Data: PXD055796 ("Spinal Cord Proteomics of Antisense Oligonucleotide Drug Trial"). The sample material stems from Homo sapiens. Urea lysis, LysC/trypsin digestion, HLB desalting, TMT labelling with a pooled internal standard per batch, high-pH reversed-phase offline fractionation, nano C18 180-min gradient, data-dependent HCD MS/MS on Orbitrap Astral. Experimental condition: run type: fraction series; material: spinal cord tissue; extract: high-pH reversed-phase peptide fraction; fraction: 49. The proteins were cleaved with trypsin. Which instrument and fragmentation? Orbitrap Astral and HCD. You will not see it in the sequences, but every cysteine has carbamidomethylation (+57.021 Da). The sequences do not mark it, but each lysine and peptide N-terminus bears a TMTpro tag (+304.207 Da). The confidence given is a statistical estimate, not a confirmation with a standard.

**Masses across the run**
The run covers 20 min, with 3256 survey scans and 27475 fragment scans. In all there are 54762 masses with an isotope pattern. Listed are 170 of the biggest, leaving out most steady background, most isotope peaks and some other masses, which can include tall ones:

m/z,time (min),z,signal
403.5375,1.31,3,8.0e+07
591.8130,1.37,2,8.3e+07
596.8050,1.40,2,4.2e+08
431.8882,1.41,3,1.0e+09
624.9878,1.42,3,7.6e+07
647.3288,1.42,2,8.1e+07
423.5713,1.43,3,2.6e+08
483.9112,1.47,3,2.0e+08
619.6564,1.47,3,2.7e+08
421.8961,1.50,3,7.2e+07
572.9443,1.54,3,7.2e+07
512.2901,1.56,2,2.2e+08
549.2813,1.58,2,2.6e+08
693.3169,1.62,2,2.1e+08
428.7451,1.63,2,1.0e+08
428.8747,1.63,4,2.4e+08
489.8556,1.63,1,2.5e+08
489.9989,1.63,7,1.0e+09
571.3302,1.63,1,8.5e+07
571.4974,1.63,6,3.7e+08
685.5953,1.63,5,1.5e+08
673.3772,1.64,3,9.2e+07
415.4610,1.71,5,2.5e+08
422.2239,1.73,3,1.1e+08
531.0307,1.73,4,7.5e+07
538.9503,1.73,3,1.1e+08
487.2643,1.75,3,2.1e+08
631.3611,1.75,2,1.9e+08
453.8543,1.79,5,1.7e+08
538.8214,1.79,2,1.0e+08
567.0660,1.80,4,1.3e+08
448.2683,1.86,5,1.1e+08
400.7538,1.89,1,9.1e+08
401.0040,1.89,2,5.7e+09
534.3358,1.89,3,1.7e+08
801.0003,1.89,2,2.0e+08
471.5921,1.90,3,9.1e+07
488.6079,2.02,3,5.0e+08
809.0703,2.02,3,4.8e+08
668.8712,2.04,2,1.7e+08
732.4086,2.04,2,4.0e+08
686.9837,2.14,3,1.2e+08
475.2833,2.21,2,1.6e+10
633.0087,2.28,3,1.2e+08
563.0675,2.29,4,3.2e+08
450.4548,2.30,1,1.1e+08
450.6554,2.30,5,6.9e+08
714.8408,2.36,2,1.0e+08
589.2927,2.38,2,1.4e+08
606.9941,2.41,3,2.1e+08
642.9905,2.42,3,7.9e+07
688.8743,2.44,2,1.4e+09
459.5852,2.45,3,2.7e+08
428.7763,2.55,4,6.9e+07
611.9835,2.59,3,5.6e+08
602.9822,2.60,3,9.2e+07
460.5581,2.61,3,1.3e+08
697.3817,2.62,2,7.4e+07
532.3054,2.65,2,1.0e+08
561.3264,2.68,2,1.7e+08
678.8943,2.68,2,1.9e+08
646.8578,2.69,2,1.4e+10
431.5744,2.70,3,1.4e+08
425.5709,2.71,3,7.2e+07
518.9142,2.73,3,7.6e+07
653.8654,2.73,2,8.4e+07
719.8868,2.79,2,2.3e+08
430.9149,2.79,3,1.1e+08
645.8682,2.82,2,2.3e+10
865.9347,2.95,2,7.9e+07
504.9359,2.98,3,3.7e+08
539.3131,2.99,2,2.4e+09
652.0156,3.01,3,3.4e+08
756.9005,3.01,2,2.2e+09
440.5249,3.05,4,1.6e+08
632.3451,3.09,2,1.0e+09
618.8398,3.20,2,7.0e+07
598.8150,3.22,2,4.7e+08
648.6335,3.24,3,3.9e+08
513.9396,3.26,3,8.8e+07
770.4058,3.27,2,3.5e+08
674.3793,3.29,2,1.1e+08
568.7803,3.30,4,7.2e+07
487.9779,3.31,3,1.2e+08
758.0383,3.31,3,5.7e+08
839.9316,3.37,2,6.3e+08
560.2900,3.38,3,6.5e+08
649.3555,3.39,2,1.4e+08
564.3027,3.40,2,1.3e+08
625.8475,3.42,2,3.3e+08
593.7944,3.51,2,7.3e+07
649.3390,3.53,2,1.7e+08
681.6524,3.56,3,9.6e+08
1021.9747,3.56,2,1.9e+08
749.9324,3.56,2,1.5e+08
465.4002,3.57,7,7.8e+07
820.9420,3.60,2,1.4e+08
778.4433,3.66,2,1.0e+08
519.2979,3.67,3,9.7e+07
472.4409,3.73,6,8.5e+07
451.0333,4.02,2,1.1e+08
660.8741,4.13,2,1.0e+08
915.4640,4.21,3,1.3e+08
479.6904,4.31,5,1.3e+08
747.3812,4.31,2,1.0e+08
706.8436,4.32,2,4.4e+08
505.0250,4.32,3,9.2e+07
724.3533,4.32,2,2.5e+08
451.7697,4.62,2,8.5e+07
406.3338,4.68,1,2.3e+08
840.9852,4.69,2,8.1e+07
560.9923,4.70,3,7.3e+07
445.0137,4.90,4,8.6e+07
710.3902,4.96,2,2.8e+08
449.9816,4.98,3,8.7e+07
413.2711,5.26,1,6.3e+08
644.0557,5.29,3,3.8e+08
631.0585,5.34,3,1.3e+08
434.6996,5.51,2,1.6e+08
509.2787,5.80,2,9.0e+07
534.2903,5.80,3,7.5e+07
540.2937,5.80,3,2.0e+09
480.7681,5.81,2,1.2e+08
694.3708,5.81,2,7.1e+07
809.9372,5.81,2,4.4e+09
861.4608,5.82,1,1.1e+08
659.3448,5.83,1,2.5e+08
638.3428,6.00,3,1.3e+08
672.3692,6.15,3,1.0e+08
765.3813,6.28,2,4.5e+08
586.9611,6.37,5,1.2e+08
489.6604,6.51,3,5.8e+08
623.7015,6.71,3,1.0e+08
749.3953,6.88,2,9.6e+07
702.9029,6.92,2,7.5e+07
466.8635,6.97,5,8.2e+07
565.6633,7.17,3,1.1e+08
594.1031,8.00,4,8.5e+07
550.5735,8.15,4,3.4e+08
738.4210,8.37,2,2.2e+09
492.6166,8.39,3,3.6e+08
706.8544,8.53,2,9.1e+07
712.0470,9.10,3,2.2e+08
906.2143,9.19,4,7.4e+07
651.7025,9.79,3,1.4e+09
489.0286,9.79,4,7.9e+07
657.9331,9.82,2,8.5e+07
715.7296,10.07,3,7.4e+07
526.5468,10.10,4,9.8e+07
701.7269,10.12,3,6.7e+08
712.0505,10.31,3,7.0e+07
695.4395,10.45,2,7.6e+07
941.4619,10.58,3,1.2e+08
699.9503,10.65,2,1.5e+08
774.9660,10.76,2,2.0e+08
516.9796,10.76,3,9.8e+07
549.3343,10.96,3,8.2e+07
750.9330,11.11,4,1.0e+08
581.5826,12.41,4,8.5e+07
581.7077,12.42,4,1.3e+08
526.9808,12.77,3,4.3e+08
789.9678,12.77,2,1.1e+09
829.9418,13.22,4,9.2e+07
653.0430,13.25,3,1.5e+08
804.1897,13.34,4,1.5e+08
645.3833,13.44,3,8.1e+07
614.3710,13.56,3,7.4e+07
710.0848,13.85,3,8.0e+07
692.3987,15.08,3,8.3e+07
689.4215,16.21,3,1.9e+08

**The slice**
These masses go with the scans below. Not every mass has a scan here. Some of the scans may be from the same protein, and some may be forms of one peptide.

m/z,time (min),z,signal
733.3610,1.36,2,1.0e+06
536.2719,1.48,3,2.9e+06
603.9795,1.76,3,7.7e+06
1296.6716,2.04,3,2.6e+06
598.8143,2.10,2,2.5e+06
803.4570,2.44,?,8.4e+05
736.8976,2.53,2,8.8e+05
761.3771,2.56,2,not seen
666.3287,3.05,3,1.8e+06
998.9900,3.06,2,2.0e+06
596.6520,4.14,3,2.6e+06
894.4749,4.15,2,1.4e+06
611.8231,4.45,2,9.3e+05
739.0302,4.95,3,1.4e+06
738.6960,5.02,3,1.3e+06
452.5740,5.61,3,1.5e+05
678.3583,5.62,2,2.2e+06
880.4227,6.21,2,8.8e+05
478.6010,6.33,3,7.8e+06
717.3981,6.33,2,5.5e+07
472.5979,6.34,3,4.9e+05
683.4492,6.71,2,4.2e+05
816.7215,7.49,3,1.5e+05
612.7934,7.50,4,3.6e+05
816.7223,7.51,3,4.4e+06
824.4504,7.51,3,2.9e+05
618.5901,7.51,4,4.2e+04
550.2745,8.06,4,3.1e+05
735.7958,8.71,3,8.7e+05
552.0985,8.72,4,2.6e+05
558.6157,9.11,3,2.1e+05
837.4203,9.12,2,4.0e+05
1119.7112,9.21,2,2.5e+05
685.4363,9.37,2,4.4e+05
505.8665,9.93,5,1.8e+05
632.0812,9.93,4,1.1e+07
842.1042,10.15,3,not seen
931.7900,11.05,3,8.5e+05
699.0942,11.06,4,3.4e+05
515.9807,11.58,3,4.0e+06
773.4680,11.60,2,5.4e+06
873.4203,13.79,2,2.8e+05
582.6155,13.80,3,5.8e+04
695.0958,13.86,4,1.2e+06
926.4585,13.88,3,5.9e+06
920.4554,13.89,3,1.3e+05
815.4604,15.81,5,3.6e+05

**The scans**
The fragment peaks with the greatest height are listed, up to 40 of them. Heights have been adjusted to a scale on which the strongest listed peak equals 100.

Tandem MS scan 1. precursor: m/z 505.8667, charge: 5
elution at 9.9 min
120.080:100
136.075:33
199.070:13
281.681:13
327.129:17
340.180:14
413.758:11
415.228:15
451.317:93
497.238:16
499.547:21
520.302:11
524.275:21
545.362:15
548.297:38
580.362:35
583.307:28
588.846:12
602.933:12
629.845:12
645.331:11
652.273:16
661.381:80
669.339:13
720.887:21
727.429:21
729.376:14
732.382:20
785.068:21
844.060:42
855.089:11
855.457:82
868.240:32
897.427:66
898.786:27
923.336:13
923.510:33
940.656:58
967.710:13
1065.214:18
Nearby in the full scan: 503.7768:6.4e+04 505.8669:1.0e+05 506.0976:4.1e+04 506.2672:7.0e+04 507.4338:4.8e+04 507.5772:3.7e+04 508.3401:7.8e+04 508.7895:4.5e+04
What each peak is: imm(F) at 120.080; imm(Y) at 136.075; y2-H2O(2+) at 281.681; y1 at 451.317; a3 at 520.302; b3 at 548.297; y2 at 580.362; b4 at 661.381; y3 at 727.429; b6 at 923.510
Potential peptides:
1. GGELVYTDSEARDVFEK with an M+2 precursor	0.85

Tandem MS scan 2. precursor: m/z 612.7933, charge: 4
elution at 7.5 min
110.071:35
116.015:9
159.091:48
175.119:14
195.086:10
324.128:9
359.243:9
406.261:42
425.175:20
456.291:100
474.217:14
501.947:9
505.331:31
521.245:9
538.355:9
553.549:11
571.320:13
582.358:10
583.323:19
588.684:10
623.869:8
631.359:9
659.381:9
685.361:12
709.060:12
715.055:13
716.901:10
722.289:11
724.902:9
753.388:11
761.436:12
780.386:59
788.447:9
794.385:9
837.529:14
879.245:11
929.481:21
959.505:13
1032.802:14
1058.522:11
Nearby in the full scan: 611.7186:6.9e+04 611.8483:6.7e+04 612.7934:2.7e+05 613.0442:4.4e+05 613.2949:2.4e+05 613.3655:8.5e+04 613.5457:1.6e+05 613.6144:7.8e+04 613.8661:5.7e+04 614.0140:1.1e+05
What each peak is: imm(H) at 110.071; imm(W) at 159.091; y1 at 175.119; GH internal at 195.086; GHE internal at 324.128; y3 at 359.243; b1 at 406.261; ETGH internal at 425.175; y4 at 456.291; b2 at 505.331; y5 at 571.320; y6 at 685.361; b4 at 780.386; y8 at 929.481; y9 at 1058.522
Potential peptides:
1. TVCDWETGHEPFNDPALR	0.99

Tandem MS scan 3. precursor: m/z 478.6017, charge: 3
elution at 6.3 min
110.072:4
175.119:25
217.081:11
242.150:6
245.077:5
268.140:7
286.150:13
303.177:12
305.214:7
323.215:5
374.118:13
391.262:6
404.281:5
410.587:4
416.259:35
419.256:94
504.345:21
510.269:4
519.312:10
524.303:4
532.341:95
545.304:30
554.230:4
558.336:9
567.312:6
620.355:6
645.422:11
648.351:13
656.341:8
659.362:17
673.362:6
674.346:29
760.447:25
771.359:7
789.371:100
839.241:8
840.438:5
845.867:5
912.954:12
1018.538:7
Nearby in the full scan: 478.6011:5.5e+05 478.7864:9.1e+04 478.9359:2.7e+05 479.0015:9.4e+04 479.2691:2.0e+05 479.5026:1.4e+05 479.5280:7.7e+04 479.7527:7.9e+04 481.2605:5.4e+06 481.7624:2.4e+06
What each peak is: y1 at 175.119; DE-CO internal at 217.081; LQ internal at 242.150; DE internal at 245.077; y2-NH3 at 286.150; y2 at 303.177; cleaved tag at 305.214; DEE internal at 374.118; a1 at 391.262; y3 at 416.259; b1 at 419.256; a2 at 504.345; b2 at 532.341; y4 at 545.304; b3 at 645.422; y5-H2O at 656.341; y5 at 674.346; b4 at 760.447; y6-H2O at 771.359; y6 at 789.371; b6 at 1018.538
Potential peptides:
1. NLLDEELQR	0.99

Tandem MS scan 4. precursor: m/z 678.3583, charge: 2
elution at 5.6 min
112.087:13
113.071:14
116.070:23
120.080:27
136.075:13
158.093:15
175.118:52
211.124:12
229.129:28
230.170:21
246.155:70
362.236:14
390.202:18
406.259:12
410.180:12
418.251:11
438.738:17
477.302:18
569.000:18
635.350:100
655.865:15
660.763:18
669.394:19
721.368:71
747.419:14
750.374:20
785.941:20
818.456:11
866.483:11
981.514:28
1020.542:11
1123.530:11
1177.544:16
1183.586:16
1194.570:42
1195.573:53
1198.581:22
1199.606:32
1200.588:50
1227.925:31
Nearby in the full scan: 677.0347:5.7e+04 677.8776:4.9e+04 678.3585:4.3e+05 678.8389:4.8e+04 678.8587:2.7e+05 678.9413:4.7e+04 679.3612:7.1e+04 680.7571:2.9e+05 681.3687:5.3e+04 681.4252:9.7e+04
What each peak is: imm(R-NH3) at 112.087; imm(F) at 120.080; y1-NH3 at 158.093; y1 at 175.118; y2-NH3 at 229.129; y2 at 246.155; LFE internal at 390.202; b1 at 406.259; b2 at 477.302; y5 at 635.350; b4 at 721.368; y6 at 750.374; b6 at 981.514
Potential peptides:
1. TAEDLFEAR	0.99

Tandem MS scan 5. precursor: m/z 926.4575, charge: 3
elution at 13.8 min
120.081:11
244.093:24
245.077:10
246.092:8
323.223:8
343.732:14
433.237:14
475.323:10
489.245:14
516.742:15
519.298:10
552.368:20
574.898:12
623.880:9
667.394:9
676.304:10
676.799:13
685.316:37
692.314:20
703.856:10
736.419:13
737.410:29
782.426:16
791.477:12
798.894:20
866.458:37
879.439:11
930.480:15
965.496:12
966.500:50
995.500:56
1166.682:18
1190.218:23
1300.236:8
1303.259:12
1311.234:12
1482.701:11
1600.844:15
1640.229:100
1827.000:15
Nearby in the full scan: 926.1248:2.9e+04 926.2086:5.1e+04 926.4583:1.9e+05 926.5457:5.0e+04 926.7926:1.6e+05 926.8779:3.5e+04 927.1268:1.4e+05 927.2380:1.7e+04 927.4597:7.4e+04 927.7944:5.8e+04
What each peak is: imm(F) at 120.081; b2 at 475.323; y2 at 552.368; y3 at 667.394; b4 at 737.410; y4 at 782.426; b5 at 866.458; y6 at 966.500; b6 at 995.500; b10 at 1482.701
Potential peptides:
1. GLFDEEMNEILTDPSDDTK	0.99

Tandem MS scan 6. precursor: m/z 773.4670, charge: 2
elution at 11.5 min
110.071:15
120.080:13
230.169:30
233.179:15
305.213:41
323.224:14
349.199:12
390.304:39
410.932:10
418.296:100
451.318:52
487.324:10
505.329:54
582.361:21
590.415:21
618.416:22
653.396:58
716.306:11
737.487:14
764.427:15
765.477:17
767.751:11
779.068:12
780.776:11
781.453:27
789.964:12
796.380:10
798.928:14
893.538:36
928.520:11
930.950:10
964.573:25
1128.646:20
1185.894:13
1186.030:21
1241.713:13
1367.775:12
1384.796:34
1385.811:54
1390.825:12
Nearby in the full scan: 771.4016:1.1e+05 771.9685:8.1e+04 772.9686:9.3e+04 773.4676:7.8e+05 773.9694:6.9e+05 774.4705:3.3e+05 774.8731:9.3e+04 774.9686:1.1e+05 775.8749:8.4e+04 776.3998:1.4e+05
What each peak is: imm(F) at 120.080; cleaved tag at 305.213; a1 at 390.304; b1 at 418.296; y1 at 451.318; b2-H2O at 487.324; b2 at 505.329; y2 at 582.361; a3 at 590.415; b3 at 618.416; y3 at 653.396; a4 at 737.487; y4-NH3 at 764.427; b4 at 765.477; y4 at 781.453; b5 at 893.538; y5 at 928.520; b6 at 964.573; y7 at 1128.646
Potential peptides:
1. ISLFQAMK	0.99

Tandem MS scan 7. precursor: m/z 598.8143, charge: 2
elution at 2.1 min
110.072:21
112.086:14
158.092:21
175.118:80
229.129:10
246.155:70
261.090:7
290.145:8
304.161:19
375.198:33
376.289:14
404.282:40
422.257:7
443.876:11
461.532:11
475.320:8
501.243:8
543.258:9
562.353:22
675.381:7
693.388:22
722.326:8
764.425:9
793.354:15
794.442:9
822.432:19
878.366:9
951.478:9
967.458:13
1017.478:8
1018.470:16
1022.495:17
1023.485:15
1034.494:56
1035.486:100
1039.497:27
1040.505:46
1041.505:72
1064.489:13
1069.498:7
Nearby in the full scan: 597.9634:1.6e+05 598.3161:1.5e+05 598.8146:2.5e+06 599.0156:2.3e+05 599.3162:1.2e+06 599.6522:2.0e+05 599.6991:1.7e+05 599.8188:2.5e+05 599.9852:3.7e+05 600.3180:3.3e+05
What each peak is: imm(R-NH3) at 112.086; y1-NH3 at 158.092; y1 at 175.118; y2-NH3 at 229.129; y2 at 246.155; ME internal at 261.090; y3 at 375.198; a1 at 376.289; b1 at 404.282; b2 at 475.320; b3 at 562.353; b4-H2O at 675.381; b4 at 693.388; y6 at 722.326; y7 at 793.354; a5 at 794.442; b5 at 822.432; b6 at 951.478; b7 at 1022.495
Potential peptides:
1. VASMEEAR	0.99

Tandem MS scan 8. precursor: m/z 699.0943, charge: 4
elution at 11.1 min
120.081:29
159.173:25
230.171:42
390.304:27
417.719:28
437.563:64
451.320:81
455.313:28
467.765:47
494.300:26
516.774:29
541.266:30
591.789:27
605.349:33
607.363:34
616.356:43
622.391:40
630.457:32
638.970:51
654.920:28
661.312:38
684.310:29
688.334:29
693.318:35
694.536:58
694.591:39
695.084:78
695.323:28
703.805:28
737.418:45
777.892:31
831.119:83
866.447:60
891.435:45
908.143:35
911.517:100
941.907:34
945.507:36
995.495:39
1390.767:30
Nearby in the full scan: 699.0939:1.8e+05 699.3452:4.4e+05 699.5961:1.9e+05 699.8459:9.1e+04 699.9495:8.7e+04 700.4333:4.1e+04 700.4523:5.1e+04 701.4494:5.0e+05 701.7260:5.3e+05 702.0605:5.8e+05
Against scan 5, the neutral mass is about 16.00 Da heavier. Recurring here: scan 5's b4, b5 and b6.
What each peak is: imm(F) at 120.081; y1 at 451.320; y7(2+) at 541.266; y8(2+) at 591.789; b3 at 622.391; prec-H2O(4+) at 694.591; b4 at 737.418; b5 at 866.447; y13-NH3(2+) at 891.435; b6 at 995.495
Potential peptides:
1. GLFDEEM[Oxidation]NEILTDPSDDTK	0.90

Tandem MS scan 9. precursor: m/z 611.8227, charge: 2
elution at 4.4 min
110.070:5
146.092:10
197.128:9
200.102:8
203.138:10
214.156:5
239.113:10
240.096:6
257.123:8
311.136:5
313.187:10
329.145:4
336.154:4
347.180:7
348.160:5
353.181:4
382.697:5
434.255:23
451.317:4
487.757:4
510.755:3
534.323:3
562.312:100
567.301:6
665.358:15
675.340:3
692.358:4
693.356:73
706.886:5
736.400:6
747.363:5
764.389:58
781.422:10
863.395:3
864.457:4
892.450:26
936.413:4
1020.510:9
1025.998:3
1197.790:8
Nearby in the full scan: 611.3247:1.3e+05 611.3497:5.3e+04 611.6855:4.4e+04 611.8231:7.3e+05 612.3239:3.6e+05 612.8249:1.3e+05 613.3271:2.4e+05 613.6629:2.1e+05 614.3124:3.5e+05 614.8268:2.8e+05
What each peak is: AQ internal at 200.102; y2 at 203.138; QQ internal at 257.123; y3-H2O at 313.187; b1 at 434.255; a2 at 534.323; b2 at 562.312; a3 at 665.358; b3-H2O at 675.340; b3 at 693.356; a4 at 736.400; b4-NH3 at 747.363; b4 at 764.389; a5 at 864.457; b5 at 892.450; b6 at 1020.510
Potential peptides:
1. EQMAQQLA	0.99

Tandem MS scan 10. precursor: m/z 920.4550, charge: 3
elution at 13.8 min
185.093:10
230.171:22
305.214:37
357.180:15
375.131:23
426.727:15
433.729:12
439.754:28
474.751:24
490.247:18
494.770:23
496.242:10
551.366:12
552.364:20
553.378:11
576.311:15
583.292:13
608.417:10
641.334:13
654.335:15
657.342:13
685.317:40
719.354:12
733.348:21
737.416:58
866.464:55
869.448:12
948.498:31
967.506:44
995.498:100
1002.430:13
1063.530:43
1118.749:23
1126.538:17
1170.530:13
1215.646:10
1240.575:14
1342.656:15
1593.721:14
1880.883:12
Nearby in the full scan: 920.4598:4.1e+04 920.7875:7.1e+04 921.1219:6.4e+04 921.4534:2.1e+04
What each peak is: cleaved tag at 305.214; EMN internal at 375.131; y6(2+) at 474.751; y2 at 552.364; b4 at 737.416; b5 at 866.464; y6 at 948.498; a6 at 967.506; b6 at 995.498; y7 at 1063.530; b7 at 1126.538; b8 at 1240.575
Potential peptides:
1. GLFDEEMNEILTDPS[Dehydrated]DDTK	0.15
2. GLFDEEMNEILTDPSD[Dehydrated]DTK	0.10
3. GLFDEEMNEILTDPSDD[Dehydrated]TK	0.10
Too few site-determining ions to place the modification firmly.

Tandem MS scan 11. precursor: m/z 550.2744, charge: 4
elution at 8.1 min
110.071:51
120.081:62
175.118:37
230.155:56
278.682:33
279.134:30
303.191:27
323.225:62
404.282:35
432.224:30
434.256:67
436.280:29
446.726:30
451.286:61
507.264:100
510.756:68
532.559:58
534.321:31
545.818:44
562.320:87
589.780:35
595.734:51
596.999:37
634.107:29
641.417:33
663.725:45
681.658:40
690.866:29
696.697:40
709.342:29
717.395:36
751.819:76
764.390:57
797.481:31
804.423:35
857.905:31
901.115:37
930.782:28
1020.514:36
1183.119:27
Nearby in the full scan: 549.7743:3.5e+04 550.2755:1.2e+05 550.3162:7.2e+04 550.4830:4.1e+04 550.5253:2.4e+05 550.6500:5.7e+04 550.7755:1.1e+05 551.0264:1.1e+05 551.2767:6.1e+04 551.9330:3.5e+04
Against scan 9, this peptide measures about 975.44 Da heavier. Recurring here: scan 9's b1, b2, b4 and b6.
What each peak is: imm(F) at 120.081; y1 at 175.118; b1 at 434.256; y4 at 507.264; a2 at 534.321; b2 at 562.320; y12-NH3(2+) at 709.342; b4 at 764.390; b6 at 1020.514
Potential peptides:
1. EQMAQQLAEETQGFQR	0.90

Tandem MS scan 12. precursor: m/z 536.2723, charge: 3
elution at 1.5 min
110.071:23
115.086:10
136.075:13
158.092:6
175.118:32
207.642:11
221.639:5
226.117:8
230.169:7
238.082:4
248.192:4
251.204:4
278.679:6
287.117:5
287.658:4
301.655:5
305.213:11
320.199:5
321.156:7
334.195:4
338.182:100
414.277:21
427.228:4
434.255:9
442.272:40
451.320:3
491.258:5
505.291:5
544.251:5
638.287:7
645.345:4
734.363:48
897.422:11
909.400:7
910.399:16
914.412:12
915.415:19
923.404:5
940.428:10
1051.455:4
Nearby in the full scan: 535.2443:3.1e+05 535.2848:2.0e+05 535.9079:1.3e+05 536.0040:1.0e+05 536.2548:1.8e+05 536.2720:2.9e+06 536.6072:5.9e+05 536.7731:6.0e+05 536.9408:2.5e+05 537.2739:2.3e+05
What each peak is: imm(H) at 110.071; imm(Y) at 136.075; y1-NH3 at 158.092; y1 at 175.118; b1(2+) at 221.639; cleaved tag at 305.213; b3(2+) at 334.195; a1 at 414.277; b5(2+) at 427.228; b1 at 442.272; b6(2+) at 491.258; y7-NH3 at 923.404; y7 at 940.428; y8-NH3 at 1051.455
Potential peptides:
1. HPQGEQMYR[Deamidated]R	0.55
2. HPQGEQ[Deamidated]MYRR	0.15
Too few site-determining ions to place the modification firmly.

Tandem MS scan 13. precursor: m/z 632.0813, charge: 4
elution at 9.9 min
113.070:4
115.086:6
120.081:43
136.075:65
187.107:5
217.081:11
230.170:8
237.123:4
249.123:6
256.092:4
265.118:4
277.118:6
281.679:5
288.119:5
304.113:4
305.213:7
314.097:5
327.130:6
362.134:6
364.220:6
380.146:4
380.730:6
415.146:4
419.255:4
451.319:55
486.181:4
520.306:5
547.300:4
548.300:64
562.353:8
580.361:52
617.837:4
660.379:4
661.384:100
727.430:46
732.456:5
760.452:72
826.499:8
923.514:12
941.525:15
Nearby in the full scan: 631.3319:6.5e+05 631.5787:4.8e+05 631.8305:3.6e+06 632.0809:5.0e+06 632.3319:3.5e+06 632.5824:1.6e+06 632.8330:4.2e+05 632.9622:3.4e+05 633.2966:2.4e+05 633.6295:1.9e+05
What each peak is: imm(F) at 120.081; imm(Y) at 136.075; TD internal at 217.081; YT-CO internal at 237.123; FE-CO internal at 249.123; YT internal at 265.118; FE internal at 277.118; y2-H2O(2+) at 281.679; SEA internal at 288.119; TDS internal at 304.113; cleaved tag at 305.213; YTD-H2O internal at 362.134; y3(2+) at 364.220; YTD internal at 380.146; b2 at 419.255; y1 at 451.319; a3 at 520.306; b3 at 548.300; y2-H2O at 562.353; y2 at 580.361; b4 at 661.384; y3 at 727.430; a5 at 732.456; b5 at 760.452; y4 at 826.499; b6 at 923.514; y5 at 941.525
Potential peptides:
1. GGELVYTDSEARDVFEK with an M+2 precursor	0.90

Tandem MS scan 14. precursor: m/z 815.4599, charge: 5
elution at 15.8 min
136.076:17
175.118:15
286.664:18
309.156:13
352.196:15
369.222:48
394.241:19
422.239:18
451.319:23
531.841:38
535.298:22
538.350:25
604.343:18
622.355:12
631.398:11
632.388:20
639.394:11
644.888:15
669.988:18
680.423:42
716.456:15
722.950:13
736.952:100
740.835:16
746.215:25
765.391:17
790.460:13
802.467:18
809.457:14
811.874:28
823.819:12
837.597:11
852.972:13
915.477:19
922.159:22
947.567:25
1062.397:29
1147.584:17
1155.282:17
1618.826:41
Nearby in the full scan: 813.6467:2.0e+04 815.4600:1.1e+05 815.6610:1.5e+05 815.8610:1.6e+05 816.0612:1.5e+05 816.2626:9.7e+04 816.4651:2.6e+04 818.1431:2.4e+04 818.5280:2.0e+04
What each peak is: imm(Y) at 136.076; PPN internal at 309.156; IPPN internal at 422.239; y1 at 451.319; b4(2+) at 531.841; y2 at 538.350; PPNILS internal at 622.355; y3 at 639.394; b6(2+) at 644.888; b7(2+) at 680.423; b8(2+) at 736.952; y4 at 802.467; prec-H2O(5+) at 811.874; b12(2+) at 947.567; y7 at 1147.584
Potential peptides:
1. KVPEPEAIPPNILSYLVTGISVNCAYTSK	0.90

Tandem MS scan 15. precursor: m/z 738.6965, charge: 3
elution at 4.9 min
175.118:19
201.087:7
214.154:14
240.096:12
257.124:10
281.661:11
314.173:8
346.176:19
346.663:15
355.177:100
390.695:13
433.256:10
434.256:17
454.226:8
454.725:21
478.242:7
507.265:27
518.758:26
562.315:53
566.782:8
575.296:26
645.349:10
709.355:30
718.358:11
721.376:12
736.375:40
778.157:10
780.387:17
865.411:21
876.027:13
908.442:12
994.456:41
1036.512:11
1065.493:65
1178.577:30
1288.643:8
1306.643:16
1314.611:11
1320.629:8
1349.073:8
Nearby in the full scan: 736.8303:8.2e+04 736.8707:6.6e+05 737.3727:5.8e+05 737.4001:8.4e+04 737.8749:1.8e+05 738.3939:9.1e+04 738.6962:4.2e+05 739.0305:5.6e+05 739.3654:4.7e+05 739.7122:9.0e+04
Compared with scan 11, the neutral mass is about 16.00 Da heavier. Recurring here: scan 11's b1, b2, y1 and y4. Shifted by that mass: scan 11's b4 to 780.387, b6 to 1036.512.
What each peak is: y1 at 175.118; AE internal at 201.087; QQ internal at 257.124; b1 at 434.256; y4 at 507.265; b2 at 562.315; b3-CH4SO at 645.349; b3 at 709.355; y6-H2O at 718.358; y6 at 736.375; b4 at 780.387; y7 at 865.411; b5 at 908.442; y8 at 994.456; b6 at 1036.512; y9 at 1065.493; y10 at 1178.577; y11 at 1306.643
Potential peptides:
1. EQM[Oxidation]AQQLAEETQGFQR	0.99

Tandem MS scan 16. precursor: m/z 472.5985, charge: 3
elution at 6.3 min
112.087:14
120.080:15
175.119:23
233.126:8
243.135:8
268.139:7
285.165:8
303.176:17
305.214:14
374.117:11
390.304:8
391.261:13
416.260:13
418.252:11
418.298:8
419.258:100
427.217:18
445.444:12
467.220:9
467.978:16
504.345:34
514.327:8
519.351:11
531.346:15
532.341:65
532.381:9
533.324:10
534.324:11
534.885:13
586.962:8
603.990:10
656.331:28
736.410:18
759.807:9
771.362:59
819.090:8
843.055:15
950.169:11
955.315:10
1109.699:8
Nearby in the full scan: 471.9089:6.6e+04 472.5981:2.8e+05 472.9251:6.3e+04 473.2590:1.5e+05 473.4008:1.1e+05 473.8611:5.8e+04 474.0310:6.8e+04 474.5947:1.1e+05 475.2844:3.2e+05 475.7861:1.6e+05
What each peak is: imm(R-NH3) at 112.087; y1 at 175.119; EL internal at 243.135; y2-H2O at 285.165; y2 at 303.176; cleaved tag at 305.214; a1 at 391.261; y3 at 416.260; b1 at 419.258; a2 at 504.345; b2-H2O at 514.327; b2 at 532.341; y5 at 656.331; y6 at 771.362
Potential peptides:
1. NLLDE[Dehydrated]ELQR	0.40
2. NLLDEE[Dehydrated]LQR	0.40
3. NLLD[Dehydrated]EELQR	0.10
Too few site-determining ions to place the modification firmly.

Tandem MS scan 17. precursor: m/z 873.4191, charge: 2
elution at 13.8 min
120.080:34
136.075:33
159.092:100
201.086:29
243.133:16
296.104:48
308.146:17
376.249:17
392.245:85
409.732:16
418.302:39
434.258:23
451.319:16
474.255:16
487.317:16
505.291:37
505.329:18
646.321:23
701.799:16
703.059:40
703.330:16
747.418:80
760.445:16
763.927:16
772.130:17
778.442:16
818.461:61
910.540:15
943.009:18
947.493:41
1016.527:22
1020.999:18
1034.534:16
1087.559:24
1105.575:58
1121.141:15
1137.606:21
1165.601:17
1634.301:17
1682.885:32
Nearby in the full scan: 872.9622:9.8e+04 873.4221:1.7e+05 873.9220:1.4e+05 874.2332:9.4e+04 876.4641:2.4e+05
What each peak is: imm(Y) at 136.075; imm(W) at 159.092; EA internal at 201.086; LE internal at 243.133; b1 at 434.258; b2 at 505.291; b4 at 747.418; b5 at 818.461; b6 at 947.493; b7-H2O at 1016.527; b7 at 1034.534; b8-H2O at 1087.559; b8 at 1105.575
Potential peptides:
1. EALEAESAWCYL	0.99

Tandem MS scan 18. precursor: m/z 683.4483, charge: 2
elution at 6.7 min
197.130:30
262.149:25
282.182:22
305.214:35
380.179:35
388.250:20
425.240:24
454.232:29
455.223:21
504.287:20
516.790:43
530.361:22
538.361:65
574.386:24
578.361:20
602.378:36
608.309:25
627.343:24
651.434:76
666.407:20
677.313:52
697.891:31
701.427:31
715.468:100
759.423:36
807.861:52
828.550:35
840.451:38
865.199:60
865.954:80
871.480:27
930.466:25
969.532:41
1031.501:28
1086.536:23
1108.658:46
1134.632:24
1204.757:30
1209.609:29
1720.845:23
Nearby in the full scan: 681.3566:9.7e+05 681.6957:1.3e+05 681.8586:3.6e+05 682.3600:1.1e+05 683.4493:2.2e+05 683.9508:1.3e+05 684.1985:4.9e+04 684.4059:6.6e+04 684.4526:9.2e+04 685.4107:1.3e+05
What each peak is: cleaved tag at 305.214; a3 at 574.386; b3 at 602.378; y3 at 651.434; b4 at 715.468; b5 at 828.550
Potential peptides:
1. PTVIISK	0.60

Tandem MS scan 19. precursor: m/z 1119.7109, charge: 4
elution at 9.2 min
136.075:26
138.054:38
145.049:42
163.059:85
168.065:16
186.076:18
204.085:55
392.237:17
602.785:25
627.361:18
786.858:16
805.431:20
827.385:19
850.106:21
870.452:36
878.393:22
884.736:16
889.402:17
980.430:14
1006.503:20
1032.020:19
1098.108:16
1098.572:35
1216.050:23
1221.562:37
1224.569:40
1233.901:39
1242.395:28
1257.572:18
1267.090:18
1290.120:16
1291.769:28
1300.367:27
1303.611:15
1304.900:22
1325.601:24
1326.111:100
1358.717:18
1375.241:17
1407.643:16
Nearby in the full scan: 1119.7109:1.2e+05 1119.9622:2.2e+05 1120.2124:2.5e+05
What each peak is: nothing assigned
Potential peptides: no reliable match

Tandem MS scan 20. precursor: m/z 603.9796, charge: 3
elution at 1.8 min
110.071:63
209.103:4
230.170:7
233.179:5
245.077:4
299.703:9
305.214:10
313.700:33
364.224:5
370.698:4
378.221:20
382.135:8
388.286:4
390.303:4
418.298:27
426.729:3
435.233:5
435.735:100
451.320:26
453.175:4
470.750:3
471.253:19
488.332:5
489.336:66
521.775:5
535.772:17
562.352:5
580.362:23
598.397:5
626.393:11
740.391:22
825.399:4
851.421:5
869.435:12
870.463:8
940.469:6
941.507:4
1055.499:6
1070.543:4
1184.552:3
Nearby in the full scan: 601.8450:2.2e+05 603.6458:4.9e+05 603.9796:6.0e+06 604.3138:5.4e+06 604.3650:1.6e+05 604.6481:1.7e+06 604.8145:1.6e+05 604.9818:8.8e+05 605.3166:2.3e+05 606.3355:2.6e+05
What each peak is: imm(H) at 110.071; AH internal at 209.103; ED internal at 245.077; cleaved tag at 305.214; b3(2+) at 313.700; y3(2+) at 370.698; b4(2+) at 378.221; HED internal at 382.135; a1 at 390.303; b1 at 418.298; b5-H2O(2+) at 426.729; b5(2+) at 435.735; y1 at 451.320; AHED internal at 453.175; b6(2+) at 471.253; b2 at 489.336; b7(2+) at 535.772; y2-H2O at 562.352; y2 at 580.362; a3 at 598.397; b3 at 626.393; y3 at 740.391; y4-H2O at 851.421; y4 at 869.435; b5 at 870.463; y5 at 940.469; b6 at 941.507; y6 at 1055.499; b7 at 1070.543
Potential peptides:
1. LAHEDAECEK	0.99

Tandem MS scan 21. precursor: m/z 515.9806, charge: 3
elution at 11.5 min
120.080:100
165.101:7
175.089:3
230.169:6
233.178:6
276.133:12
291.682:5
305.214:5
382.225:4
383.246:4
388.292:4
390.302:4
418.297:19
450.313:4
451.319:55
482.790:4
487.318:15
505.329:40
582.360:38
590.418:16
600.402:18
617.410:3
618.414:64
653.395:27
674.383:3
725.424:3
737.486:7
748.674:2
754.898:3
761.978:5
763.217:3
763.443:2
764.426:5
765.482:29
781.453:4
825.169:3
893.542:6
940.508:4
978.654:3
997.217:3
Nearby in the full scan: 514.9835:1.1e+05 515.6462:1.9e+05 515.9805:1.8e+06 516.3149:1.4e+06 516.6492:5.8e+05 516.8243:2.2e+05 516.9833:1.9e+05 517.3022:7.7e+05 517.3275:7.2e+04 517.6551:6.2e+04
Same neutral mass as scan 6, in a different charge state and at about the same time. Shared peaks include scan 6's b2, b3, b4, b5, y1, y2, y3 and y4.
What each peak is: imm(F) at 120.080; FQ internal at 276.133; y2(2+) at 291.682; cleaved tag at 305.214; a1 at 390.302; b1 at 418.297; y1 at 451.319; b2-H2O at 487.318; b2 at 505.329; y2 at 582.360; a3 at 590.418; b3-H2O at 600.402; b3 at 618.414; y3 at 653.395; a4 at 737.486; y4-H2O at 763.443; y4-NH3 at 764.426; b4 at 765.482; y4 at 781.453; b5 at 893.542
Potential peptides:
1. ISLFQAMK	0.99

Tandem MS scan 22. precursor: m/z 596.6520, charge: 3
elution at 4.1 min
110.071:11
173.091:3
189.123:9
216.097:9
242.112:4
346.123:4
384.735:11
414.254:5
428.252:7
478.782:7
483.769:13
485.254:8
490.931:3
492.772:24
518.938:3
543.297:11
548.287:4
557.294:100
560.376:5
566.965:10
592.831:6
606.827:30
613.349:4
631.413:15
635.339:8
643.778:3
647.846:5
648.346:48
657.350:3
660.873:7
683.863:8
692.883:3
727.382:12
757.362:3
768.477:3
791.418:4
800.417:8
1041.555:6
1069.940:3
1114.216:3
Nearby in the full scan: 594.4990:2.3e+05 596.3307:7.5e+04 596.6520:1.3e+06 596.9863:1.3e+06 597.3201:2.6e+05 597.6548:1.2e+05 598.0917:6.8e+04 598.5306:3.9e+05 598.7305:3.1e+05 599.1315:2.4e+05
What each peak is: imm(H) at 110.071; TA internal at 173.091; y2 at 189.123; SQ internal at 216.097; SEE internal at 346.123; b5(2+) at 384.735; b6(2+) at 428.252; b7-H2O(2+) at 483.769; b7(2+) at 492.772; b8-H2O(2+) at 548.287; b8(2+) at 557.294; b3 at 560.376; b9(2+) at 606.827; b4 at 631.413; b10-H2O(2+) at 648.346; b10(2+) at 657.350; b11-H2O(2+) at 683.863; b11(2+) at 692.883; b12-H2O(2+) at 727.382; b5 at 768.477; b13-H2O(2+) at 791.418; b13(2+) at 800.417
Potential peptides:
1. AALAHSEEVTASQVA	0.99

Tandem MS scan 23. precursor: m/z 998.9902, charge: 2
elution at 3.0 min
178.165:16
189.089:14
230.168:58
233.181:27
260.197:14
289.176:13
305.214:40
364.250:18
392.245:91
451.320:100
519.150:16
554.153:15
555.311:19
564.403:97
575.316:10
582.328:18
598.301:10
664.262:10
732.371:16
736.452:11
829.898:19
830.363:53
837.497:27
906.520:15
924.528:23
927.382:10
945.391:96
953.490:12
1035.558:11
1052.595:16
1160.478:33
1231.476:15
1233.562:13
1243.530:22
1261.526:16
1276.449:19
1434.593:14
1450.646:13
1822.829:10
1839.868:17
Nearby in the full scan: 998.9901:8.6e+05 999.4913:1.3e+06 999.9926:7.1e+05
What each peak is: cleaved tag at 305.214; a1 at 364.250; b1 at 392.245; y1 at 451.320; CN[Deamidated]DQ internal at 519.150; YCN[Deamidated]D internal at 554.153; b2 at 555.311; y2 at 564.403; y4 at 736.452; b4 at 830.363; y5 at 837.497; y6-H2O at 906.520; y6 at 924.528; b5-H2O at 927.382; b5 at 945.391; y7-NH3 at 1035.558; y7 at 1052.595; b7 at 1160.478; b8-H2O at 1243.530; b8 at 1261.526
Potential peptides:
1. SYCN[Deamidated]DQSTGDIK	0.99

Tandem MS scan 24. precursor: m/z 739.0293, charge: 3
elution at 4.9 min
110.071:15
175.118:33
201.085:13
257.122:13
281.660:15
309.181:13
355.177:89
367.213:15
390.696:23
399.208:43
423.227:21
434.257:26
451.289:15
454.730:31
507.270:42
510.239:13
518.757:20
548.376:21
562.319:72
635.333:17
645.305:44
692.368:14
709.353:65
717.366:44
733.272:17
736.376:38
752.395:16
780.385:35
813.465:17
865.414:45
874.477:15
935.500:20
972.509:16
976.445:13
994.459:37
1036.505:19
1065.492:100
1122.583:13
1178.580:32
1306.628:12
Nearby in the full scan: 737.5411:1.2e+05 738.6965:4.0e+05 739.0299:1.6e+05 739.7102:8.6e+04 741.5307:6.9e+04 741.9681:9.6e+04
What each peak is: y1 at 175.118; AE internal at 201.085; QQ internal at 257.122; b1 at 434.257; y4 at 507.270; b2 at 562.319; y5 at 635.333; y11-NH3(2+) at 645.305; b3 at 709.353; prec-CH4SO(3+) at 717.366; y6 at 736.376; a4 at 752.395; b4 at 780.385; y7 at 865.414; b6-CH4SO at 972.509; y8-H2O at 976.445; y8 at 994.459; b6 at 1036.505; y9 at 1065.492; y10 at 1178.580; y11 at 1306.628
Potential peptides:
1. EQM[Oxidation]AQQLAEETQGFQR with an M+1 precursor	0.99

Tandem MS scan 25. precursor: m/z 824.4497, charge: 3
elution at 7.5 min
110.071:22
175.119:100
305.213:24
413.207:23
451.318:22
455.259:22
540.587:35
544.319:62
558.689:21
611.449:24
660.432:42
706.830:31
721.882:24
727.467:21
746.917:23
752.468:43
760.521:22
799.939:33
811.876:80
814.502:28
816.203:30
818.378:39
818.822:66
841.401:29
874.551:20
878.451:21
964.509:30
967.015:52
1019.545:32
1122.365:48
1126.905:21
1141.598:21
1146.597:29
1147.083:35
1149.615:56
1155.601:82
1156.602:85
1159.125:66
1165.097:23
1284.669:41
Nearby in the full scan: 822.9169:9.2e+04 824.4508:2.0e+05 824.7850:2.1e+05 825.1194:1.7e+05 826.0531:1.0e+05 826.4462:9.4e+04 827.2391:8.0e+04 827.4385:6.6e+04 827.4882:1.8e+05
What each peak is: y1 at 175.119; cleaved tag at 305.213; y5 at 544.319; b3 at 660.432; b11(2+) at 799.939; y15-NH3(2+) at 841.401; b14(2+) at 964.509; y18(2+) at 1019.545; y12 at 1284.669
Potential peptides:
1. EIIIEERPGQELTDVNGVR	0.90

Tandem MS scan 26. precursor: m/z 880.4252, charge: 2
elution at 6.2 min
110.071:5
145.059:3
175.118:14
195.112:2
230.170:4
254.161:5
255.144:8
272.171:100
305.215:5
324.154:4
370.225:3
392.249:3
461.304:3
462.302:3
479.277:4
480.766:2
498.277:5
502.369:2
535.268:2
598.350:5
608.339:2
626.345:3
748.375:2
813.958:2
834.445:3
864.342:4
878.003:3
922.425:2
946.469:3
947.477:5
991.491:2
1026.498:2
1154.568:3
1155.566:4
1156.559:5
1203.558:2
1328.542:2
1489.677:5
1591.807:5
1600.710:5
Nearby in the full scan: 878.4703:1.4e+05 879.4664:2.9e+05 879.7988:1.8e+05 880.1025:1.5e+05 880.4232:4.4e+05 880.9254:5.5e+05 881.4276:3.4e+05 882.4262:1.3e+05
What each peak is: y1 at 175.118; y2-H2O at 254.161; y2-NH3 at 255.144; y2 at 272.171; cleaved tag at 305.215; b1 at 392.249; b2 at 479.277; a3 at 598.350; b3-H2O at 608.339; b3 at 626.345; y8 at 922.425; b7 at 1026.498
Potential peptides:
1. SSFPDSTEAFDPR	0.99

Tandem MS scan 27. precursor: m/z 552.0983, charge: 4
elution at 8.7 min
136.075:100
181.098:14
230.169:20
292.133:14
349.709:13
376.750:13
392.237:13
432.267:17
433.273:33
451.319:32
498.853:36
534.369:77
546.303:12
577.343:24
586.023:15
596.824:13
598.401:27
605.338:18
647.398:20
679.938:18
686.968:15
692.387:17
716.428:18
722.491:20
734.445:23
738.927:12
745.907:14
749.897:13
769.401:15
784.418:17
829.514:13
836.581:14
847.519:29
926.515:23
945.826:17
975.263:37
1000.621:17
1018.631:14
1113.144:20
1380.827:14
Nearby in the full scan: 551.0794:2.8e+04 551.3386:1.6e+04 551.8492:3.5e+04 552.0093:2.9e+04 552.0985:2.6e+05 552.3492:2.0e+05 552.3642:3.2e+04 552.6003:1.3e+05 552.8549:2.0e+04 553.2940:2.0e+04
What each peak is: imm(Y) at 136.075; b1 at 433.273; y1 at 451.319; y3(2+) at 498.853; y4(2+) at 534.369; y5(2+) at 598.401; b3 at 647.398; y6(2+) at 679.938; b4-H2O at 716.428; b4 at 734.445; b5-H2O at 829.514; b5 at 847.519
Potential peptides:
1. QTLSIYQALKK	0.99

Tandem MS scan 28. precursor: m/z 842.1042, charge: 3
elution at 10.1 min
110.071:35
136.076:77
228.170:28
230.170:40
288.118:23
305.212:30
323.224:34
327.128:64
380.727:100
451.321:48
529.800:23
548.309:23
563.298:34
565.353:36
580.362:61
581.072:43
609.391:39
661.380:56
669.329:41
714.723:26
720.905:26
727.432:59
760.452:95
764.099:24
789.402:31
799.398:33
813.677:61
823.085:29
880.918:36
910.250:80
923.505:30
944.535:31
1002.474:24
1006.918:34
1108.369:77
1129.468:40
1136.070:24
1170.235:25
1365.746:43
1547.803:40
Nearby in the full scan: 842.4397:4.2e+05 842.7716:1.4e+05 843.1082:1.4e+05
What each peak is: imm(Y) at 136.076; SEA internal at 288.118; cleaved tag at 305.212; y1 at 451.321; b3 at 548.309; y2 at 580.362; b4 at 661.380; y3 at 727.432; b5 at 760.452; b6 at 923.505
Potential peptides:
1. GGELVYTDSEARDVFEK with an M+1 precursor	0.85

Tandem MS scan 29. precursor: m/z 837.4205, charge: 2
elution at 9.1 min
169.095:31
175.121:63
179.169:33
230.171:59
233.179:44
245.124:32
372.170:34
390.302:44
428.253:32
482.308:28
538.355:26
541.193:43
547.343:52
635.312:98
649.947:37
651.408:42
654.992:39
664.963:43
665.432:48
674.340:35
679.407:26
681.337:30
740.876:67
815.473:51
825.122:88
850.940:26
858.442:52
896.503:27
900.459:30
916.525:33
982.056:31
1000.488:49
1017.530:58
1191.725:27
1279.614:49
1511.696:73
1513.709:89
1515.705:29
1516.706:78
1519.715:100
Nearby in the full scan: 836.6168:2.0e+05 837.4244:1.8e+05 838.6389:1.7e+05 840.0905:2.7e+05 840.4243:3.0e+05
What each peak is: y1 at 175.121; b2 at 547.343; y5 at 635.312
Potential peptides:
1. EIETFDMESLR	0.90

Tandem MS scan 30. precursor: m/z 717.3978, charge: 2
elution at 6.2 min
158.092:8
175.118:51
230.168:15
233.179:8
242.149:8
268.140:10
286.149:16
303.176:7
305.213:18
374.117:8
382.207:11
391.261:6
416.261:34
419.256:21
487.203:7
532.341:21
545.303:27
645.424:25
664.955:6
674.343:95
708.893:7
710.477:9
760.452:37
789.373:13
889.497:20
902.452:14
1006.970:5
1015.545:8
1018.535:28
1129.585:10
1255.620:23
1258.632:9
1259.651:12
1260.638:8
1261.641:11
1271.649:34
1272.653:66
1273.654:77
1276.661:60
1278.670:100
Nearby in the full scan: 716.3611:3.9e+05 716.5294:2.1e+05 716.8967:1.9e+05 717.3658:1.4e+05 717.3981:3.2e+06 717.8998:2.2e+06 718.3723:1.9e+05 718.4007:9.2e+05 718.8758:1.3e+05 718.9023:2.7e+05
Same neutral mass as scan 3, in a different charge state and at about the same time. The peaks in common include that scan's b4, b6, y1, y2, y3, y4, y5 and y6.
What each peak is: y1-NH3 at 158.092; y1 at 175.118; LQ internal at 242.149; y2-NH3 at 286.149; y2 at 303.176; cleaved tag at 305.213; DEE internal at 374.117; a1 at 391.261; y3 at 416.261; b1 at 419.256; LDEE internal at 487.203; b2 at 532.341; y4 at 545.303; b3 at 645.424; y5 at 674.343; b4 at 760.452; y6 at 789.373; b5 at 889.497; y7 at 902.452; y8 at 1015.545; b6 at 1018.535
Potential peptides:
1. NLLDEELQR	0.99

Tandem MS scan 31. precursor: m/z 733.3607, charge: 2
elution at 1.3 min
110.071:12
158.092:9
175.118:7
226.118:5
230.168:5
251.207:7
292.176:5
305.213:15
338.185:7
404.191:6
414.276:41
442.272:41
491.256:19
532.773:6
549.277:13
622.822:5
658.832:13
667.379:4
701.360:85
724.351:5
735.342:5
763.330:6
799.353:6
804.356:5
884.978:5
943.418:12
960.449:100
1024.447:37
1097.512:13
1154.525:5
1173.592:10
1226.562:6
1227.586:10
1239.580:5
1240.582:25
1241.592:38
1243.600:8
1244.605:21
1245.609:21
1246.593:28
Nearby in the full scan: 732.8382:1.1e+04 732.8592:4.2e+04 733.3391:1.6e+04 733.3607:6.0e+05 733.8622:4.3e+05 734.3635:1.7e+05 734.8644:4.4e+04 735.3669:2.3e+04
What each peak is: imm(H) at 110.071; y1-NH3 at 158.092; y1 at 175.118; cleaved tag at 305.213; y2 at 338.185; a1 at 414.276; b1 at 442.272; b6(2+) at 491.256; y4-CH4SO at 549.277; b3 at 667.379; prec-CH4SO(2+) at 701.360; prec-H2O(2+) at 724.351; y6-CH4SO at 735.342; y8-CH4SO at 960.449; y8 at 1024.447
Potential peptides:
1. HPQGEQM[Oxidation]YR	0.99

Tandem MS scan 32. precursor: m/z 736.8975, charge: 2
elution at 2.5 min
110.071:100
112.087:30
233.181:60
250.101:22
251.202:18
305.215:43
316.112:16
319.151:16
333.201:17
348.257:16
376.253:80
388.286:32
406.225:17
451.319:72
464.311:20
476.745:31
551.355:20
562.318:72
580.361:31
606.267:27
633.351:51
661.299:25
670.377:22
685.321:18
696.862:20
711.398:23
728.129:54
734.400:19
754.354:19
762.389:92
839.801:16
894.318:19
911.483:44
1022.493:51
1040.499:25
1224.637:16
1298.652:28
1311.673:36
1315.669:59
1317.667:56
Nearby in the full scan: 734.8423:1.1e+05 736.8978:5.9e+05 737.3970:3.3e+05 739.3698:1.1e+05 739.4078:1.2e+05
What each peak is: cleaved tag at 305.215; DAE internal at 316.112; a1 at 348.257; b1 at 376.253; y1 at 451.319; b3 at 562.318; y2 at 580.361; b4 at 633.351; y3 at 711.398; a5 at 734.400; b5 at 762.389; y5 at 911.483; b7 at 1022.493
Potential peptides:
1. AADAEMEK	0.99

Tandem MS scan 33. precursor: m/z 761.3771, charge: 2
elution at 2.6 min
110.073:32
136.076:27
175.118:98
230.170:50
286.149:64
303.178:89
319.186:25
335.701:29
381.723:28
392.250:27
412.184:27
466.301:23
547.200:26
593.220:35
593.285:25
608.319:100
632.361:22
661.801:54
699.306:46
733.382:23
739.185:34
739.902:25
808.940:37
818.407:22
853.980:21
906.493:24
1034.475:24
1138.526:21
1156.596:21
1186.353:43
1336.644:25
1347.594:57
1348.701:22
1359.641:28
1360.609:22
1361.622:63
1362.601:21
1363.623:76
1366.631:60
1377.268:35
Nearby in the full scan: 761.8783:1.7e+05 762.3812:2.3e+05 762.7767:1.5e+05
What each peak is: imm(Y) at 136.076; y1 at 175.118; y2-NH3 at 286.149; y2 at 303.178; b1 at 392.250; YFT internal at 412.184; b3 at 608.319
Potential peptides:
1. SSEYFTAEQR	0.50

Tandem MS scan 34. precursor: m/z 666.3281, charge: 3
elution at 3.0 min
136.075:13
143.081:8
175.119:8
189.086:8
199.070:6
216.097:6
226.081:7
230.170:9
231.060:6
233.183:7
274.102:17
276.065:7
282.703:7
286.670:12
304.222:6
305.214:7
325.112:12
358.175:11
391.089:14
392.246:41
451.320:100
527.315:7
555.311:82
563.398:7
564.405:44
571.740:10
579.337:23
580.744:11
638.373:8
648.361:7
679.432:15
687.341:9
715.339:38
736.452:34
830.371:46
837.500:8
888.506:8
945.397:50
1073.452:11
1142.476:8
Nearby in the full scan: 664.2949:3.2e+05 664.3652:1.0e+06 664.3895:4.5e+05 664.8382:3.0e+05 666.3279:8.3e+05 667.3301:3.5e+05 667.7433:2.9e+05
The same neutral mass as scan 23, in a different charge state and at about the same time. Recurring here: scan 23's b1, b2, b4, b5, y1, y2, y4 and y5.
What each peak is: imm(Y) at 136.075; ST internal at 189.086; QS internal at 216.097; N[Deamidated]D internal at 231.060; TGD internal at 274.102; CN[Deamidated] internal at 276.065; y2(2+) at 282.703; cleaved tag at 305.214; CN[Deamidated]D internal at 391.089; b1 at 392.246; y1 at 451.320; a2 at 527.315; b2 at 555.311; y2 at 564.405; y3 at 679.432; a3 at 687.341; b3 at 715.339; y4 at 736.452; b4 at 830.371; y5 at 837.500; b5 at 945.397; b6 at 1073.452; b7-H2O at 1142.476
Potential peptides:
1. SYCN[Deamidated]DQSTGDIK	0.99

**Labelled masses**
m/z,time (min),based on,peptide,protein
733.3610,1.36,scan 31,HPQGEQM[Oxidation]YR,PLEC
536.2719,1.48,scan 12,HPQGEQMYR[Deamidated]R (uncertain),"PLEC, if the peptide is right"
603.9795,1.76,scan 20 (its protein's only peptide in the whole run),LAHEDAECEK,ABCF2 (rests on one peptide)
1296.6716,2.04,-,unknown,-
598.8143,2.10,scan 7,VASMEEAR,PLEC
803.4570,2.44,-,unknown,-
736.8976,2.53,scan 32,AADAEMEK,PLEC
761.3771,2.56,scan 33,SSEYFTAEQR (uncertain),"PLEC, if the peptide is right"
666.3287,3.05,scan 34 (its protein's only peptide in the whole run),SYCN[Deamidated]DQSTGDIK,HPRT1 (rests on one peptide)
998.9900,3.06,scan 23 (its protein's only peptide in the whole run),SYCN[Deamidated]DQSTGDIK,HPRT1 (rests on one peptide)
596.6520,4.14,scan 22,AALAHSEEVTASQVA,PLEC
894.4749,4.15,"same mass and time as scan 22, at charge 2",AALAHSEEVTASQVA,PLEC
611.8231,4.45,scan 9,EQMAQQLA,PLEC
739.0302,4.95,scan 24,EQM[Oxidation]AQQLAEETQGFQR with an M+1 precursor,PLEC
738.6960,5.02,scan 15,EQM[Oxidation]AQQLAEETQGFQR,PLEC
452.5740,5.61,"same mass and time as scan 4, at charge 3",TAEDLFEAR,PLEC
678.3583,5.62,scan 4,TAEDLFEAR,PLEC
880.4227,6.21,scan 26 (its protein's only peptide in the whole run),SSFPDSTEAFDPR,MAGI2 (rests on one peptide)
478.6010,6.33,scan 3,NLLDEELQR,PLEC
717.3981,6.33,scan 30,NLLDEELQR,PLEC
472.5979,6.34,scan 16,NLLDE[Dehydrated]ELQR (site uncertain),PLEC
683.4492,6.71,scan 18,PTVIISK (uncertain),"PMP2, if the peptide is right"
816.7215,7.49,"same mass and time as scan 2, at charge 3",TVCDWETGHEPFNDPALR,CYFIP1
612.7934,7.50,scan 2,TVCDWETGHEPFNDPALR,CYFIP1
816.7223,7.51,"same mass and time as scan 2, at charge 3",TVCDWETGHEPFNDPALR,CYFIP1
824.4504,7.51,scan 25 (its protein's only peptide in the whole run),EIIIEERPGQELTDVNGVR,MRI1 (rests on one peptide)
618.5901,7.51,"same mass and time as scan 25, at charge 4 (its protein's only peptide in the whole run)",EIIIEERPGQELTDVNGVR,MRI1 (rests on one peptide)
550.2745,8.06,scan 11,EQMAQQLAEETQGFQR,PLEC
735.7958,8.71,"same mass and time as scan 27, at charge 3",QTLSIYQALKK,PLEC
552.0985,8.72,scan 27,QTLSIYQALKK,PLEC
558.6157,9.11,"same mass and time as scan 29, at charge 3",EIETFDMESLR,TAOK3
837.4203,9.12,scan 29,EIETFDMESLR,TAOK3
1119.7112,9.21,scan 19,unknown,-
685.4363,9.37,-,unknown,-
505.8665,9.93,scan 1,GGELVYTDSEARDVFEK with an M+2 precursor,PLEC
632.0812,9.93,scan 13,GGELVYTDSEARDVFEK with an M+2 precursor,PLEC
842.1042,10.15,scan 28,GGELVYTDSEARDVFEK with an M+1 precursor,PLEC
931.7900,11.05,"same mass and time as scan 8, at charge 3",GLFDEEM[Oxidation]NEILTDPSDDTK,PLEC
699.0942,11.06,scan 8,GLFDEEM[Oxidation]NEILTDPSDDTK,PLEC
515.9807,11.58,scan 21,ISLFQAMK,PLEC
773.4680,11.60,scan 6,ISLFQAMK,PLEC
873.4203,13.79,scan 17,EALEAESAWCYL,PLEC
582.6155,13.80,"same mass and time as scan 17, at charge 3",EALEAESAWCYL,PLEC
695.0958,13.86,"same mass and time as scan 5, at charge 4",GLFDEEMNEILTDPSDDTK,PLEC
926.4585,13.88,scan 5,GLFDEEMNEILTDPSDDTK,PLEC
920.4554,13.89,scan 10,GLFDEEMNEILTDPS[Dehydrated]DDTK (only a guess),"PLEC, if the peptide is right"
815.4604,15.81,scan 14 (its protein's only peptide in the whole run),KVPEPEAIPPNILSYLVTGISVNCAYTSK,ATP2B1 (rests on one peptide)

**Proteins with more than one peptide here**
- Scans 1, 3, 4, 5, 6, 7, 8, 9, 11, 13, 15, 16, 17, 21, 22, 24, 27, 28, 30, 31 and 32: 13 peptides of Plectin (PLEC, Q15149). These scans cover residues 601-609, 2299-2306, 2340-2348, 2488-2503, 2686-2693, 2744-2758, 3028-3044, 3785-3793, 3812-3823, 3839-3849, 3917-3924 and 4207-4225 of its 4684 residues. Scans 10, 12 and 33 may belong here too.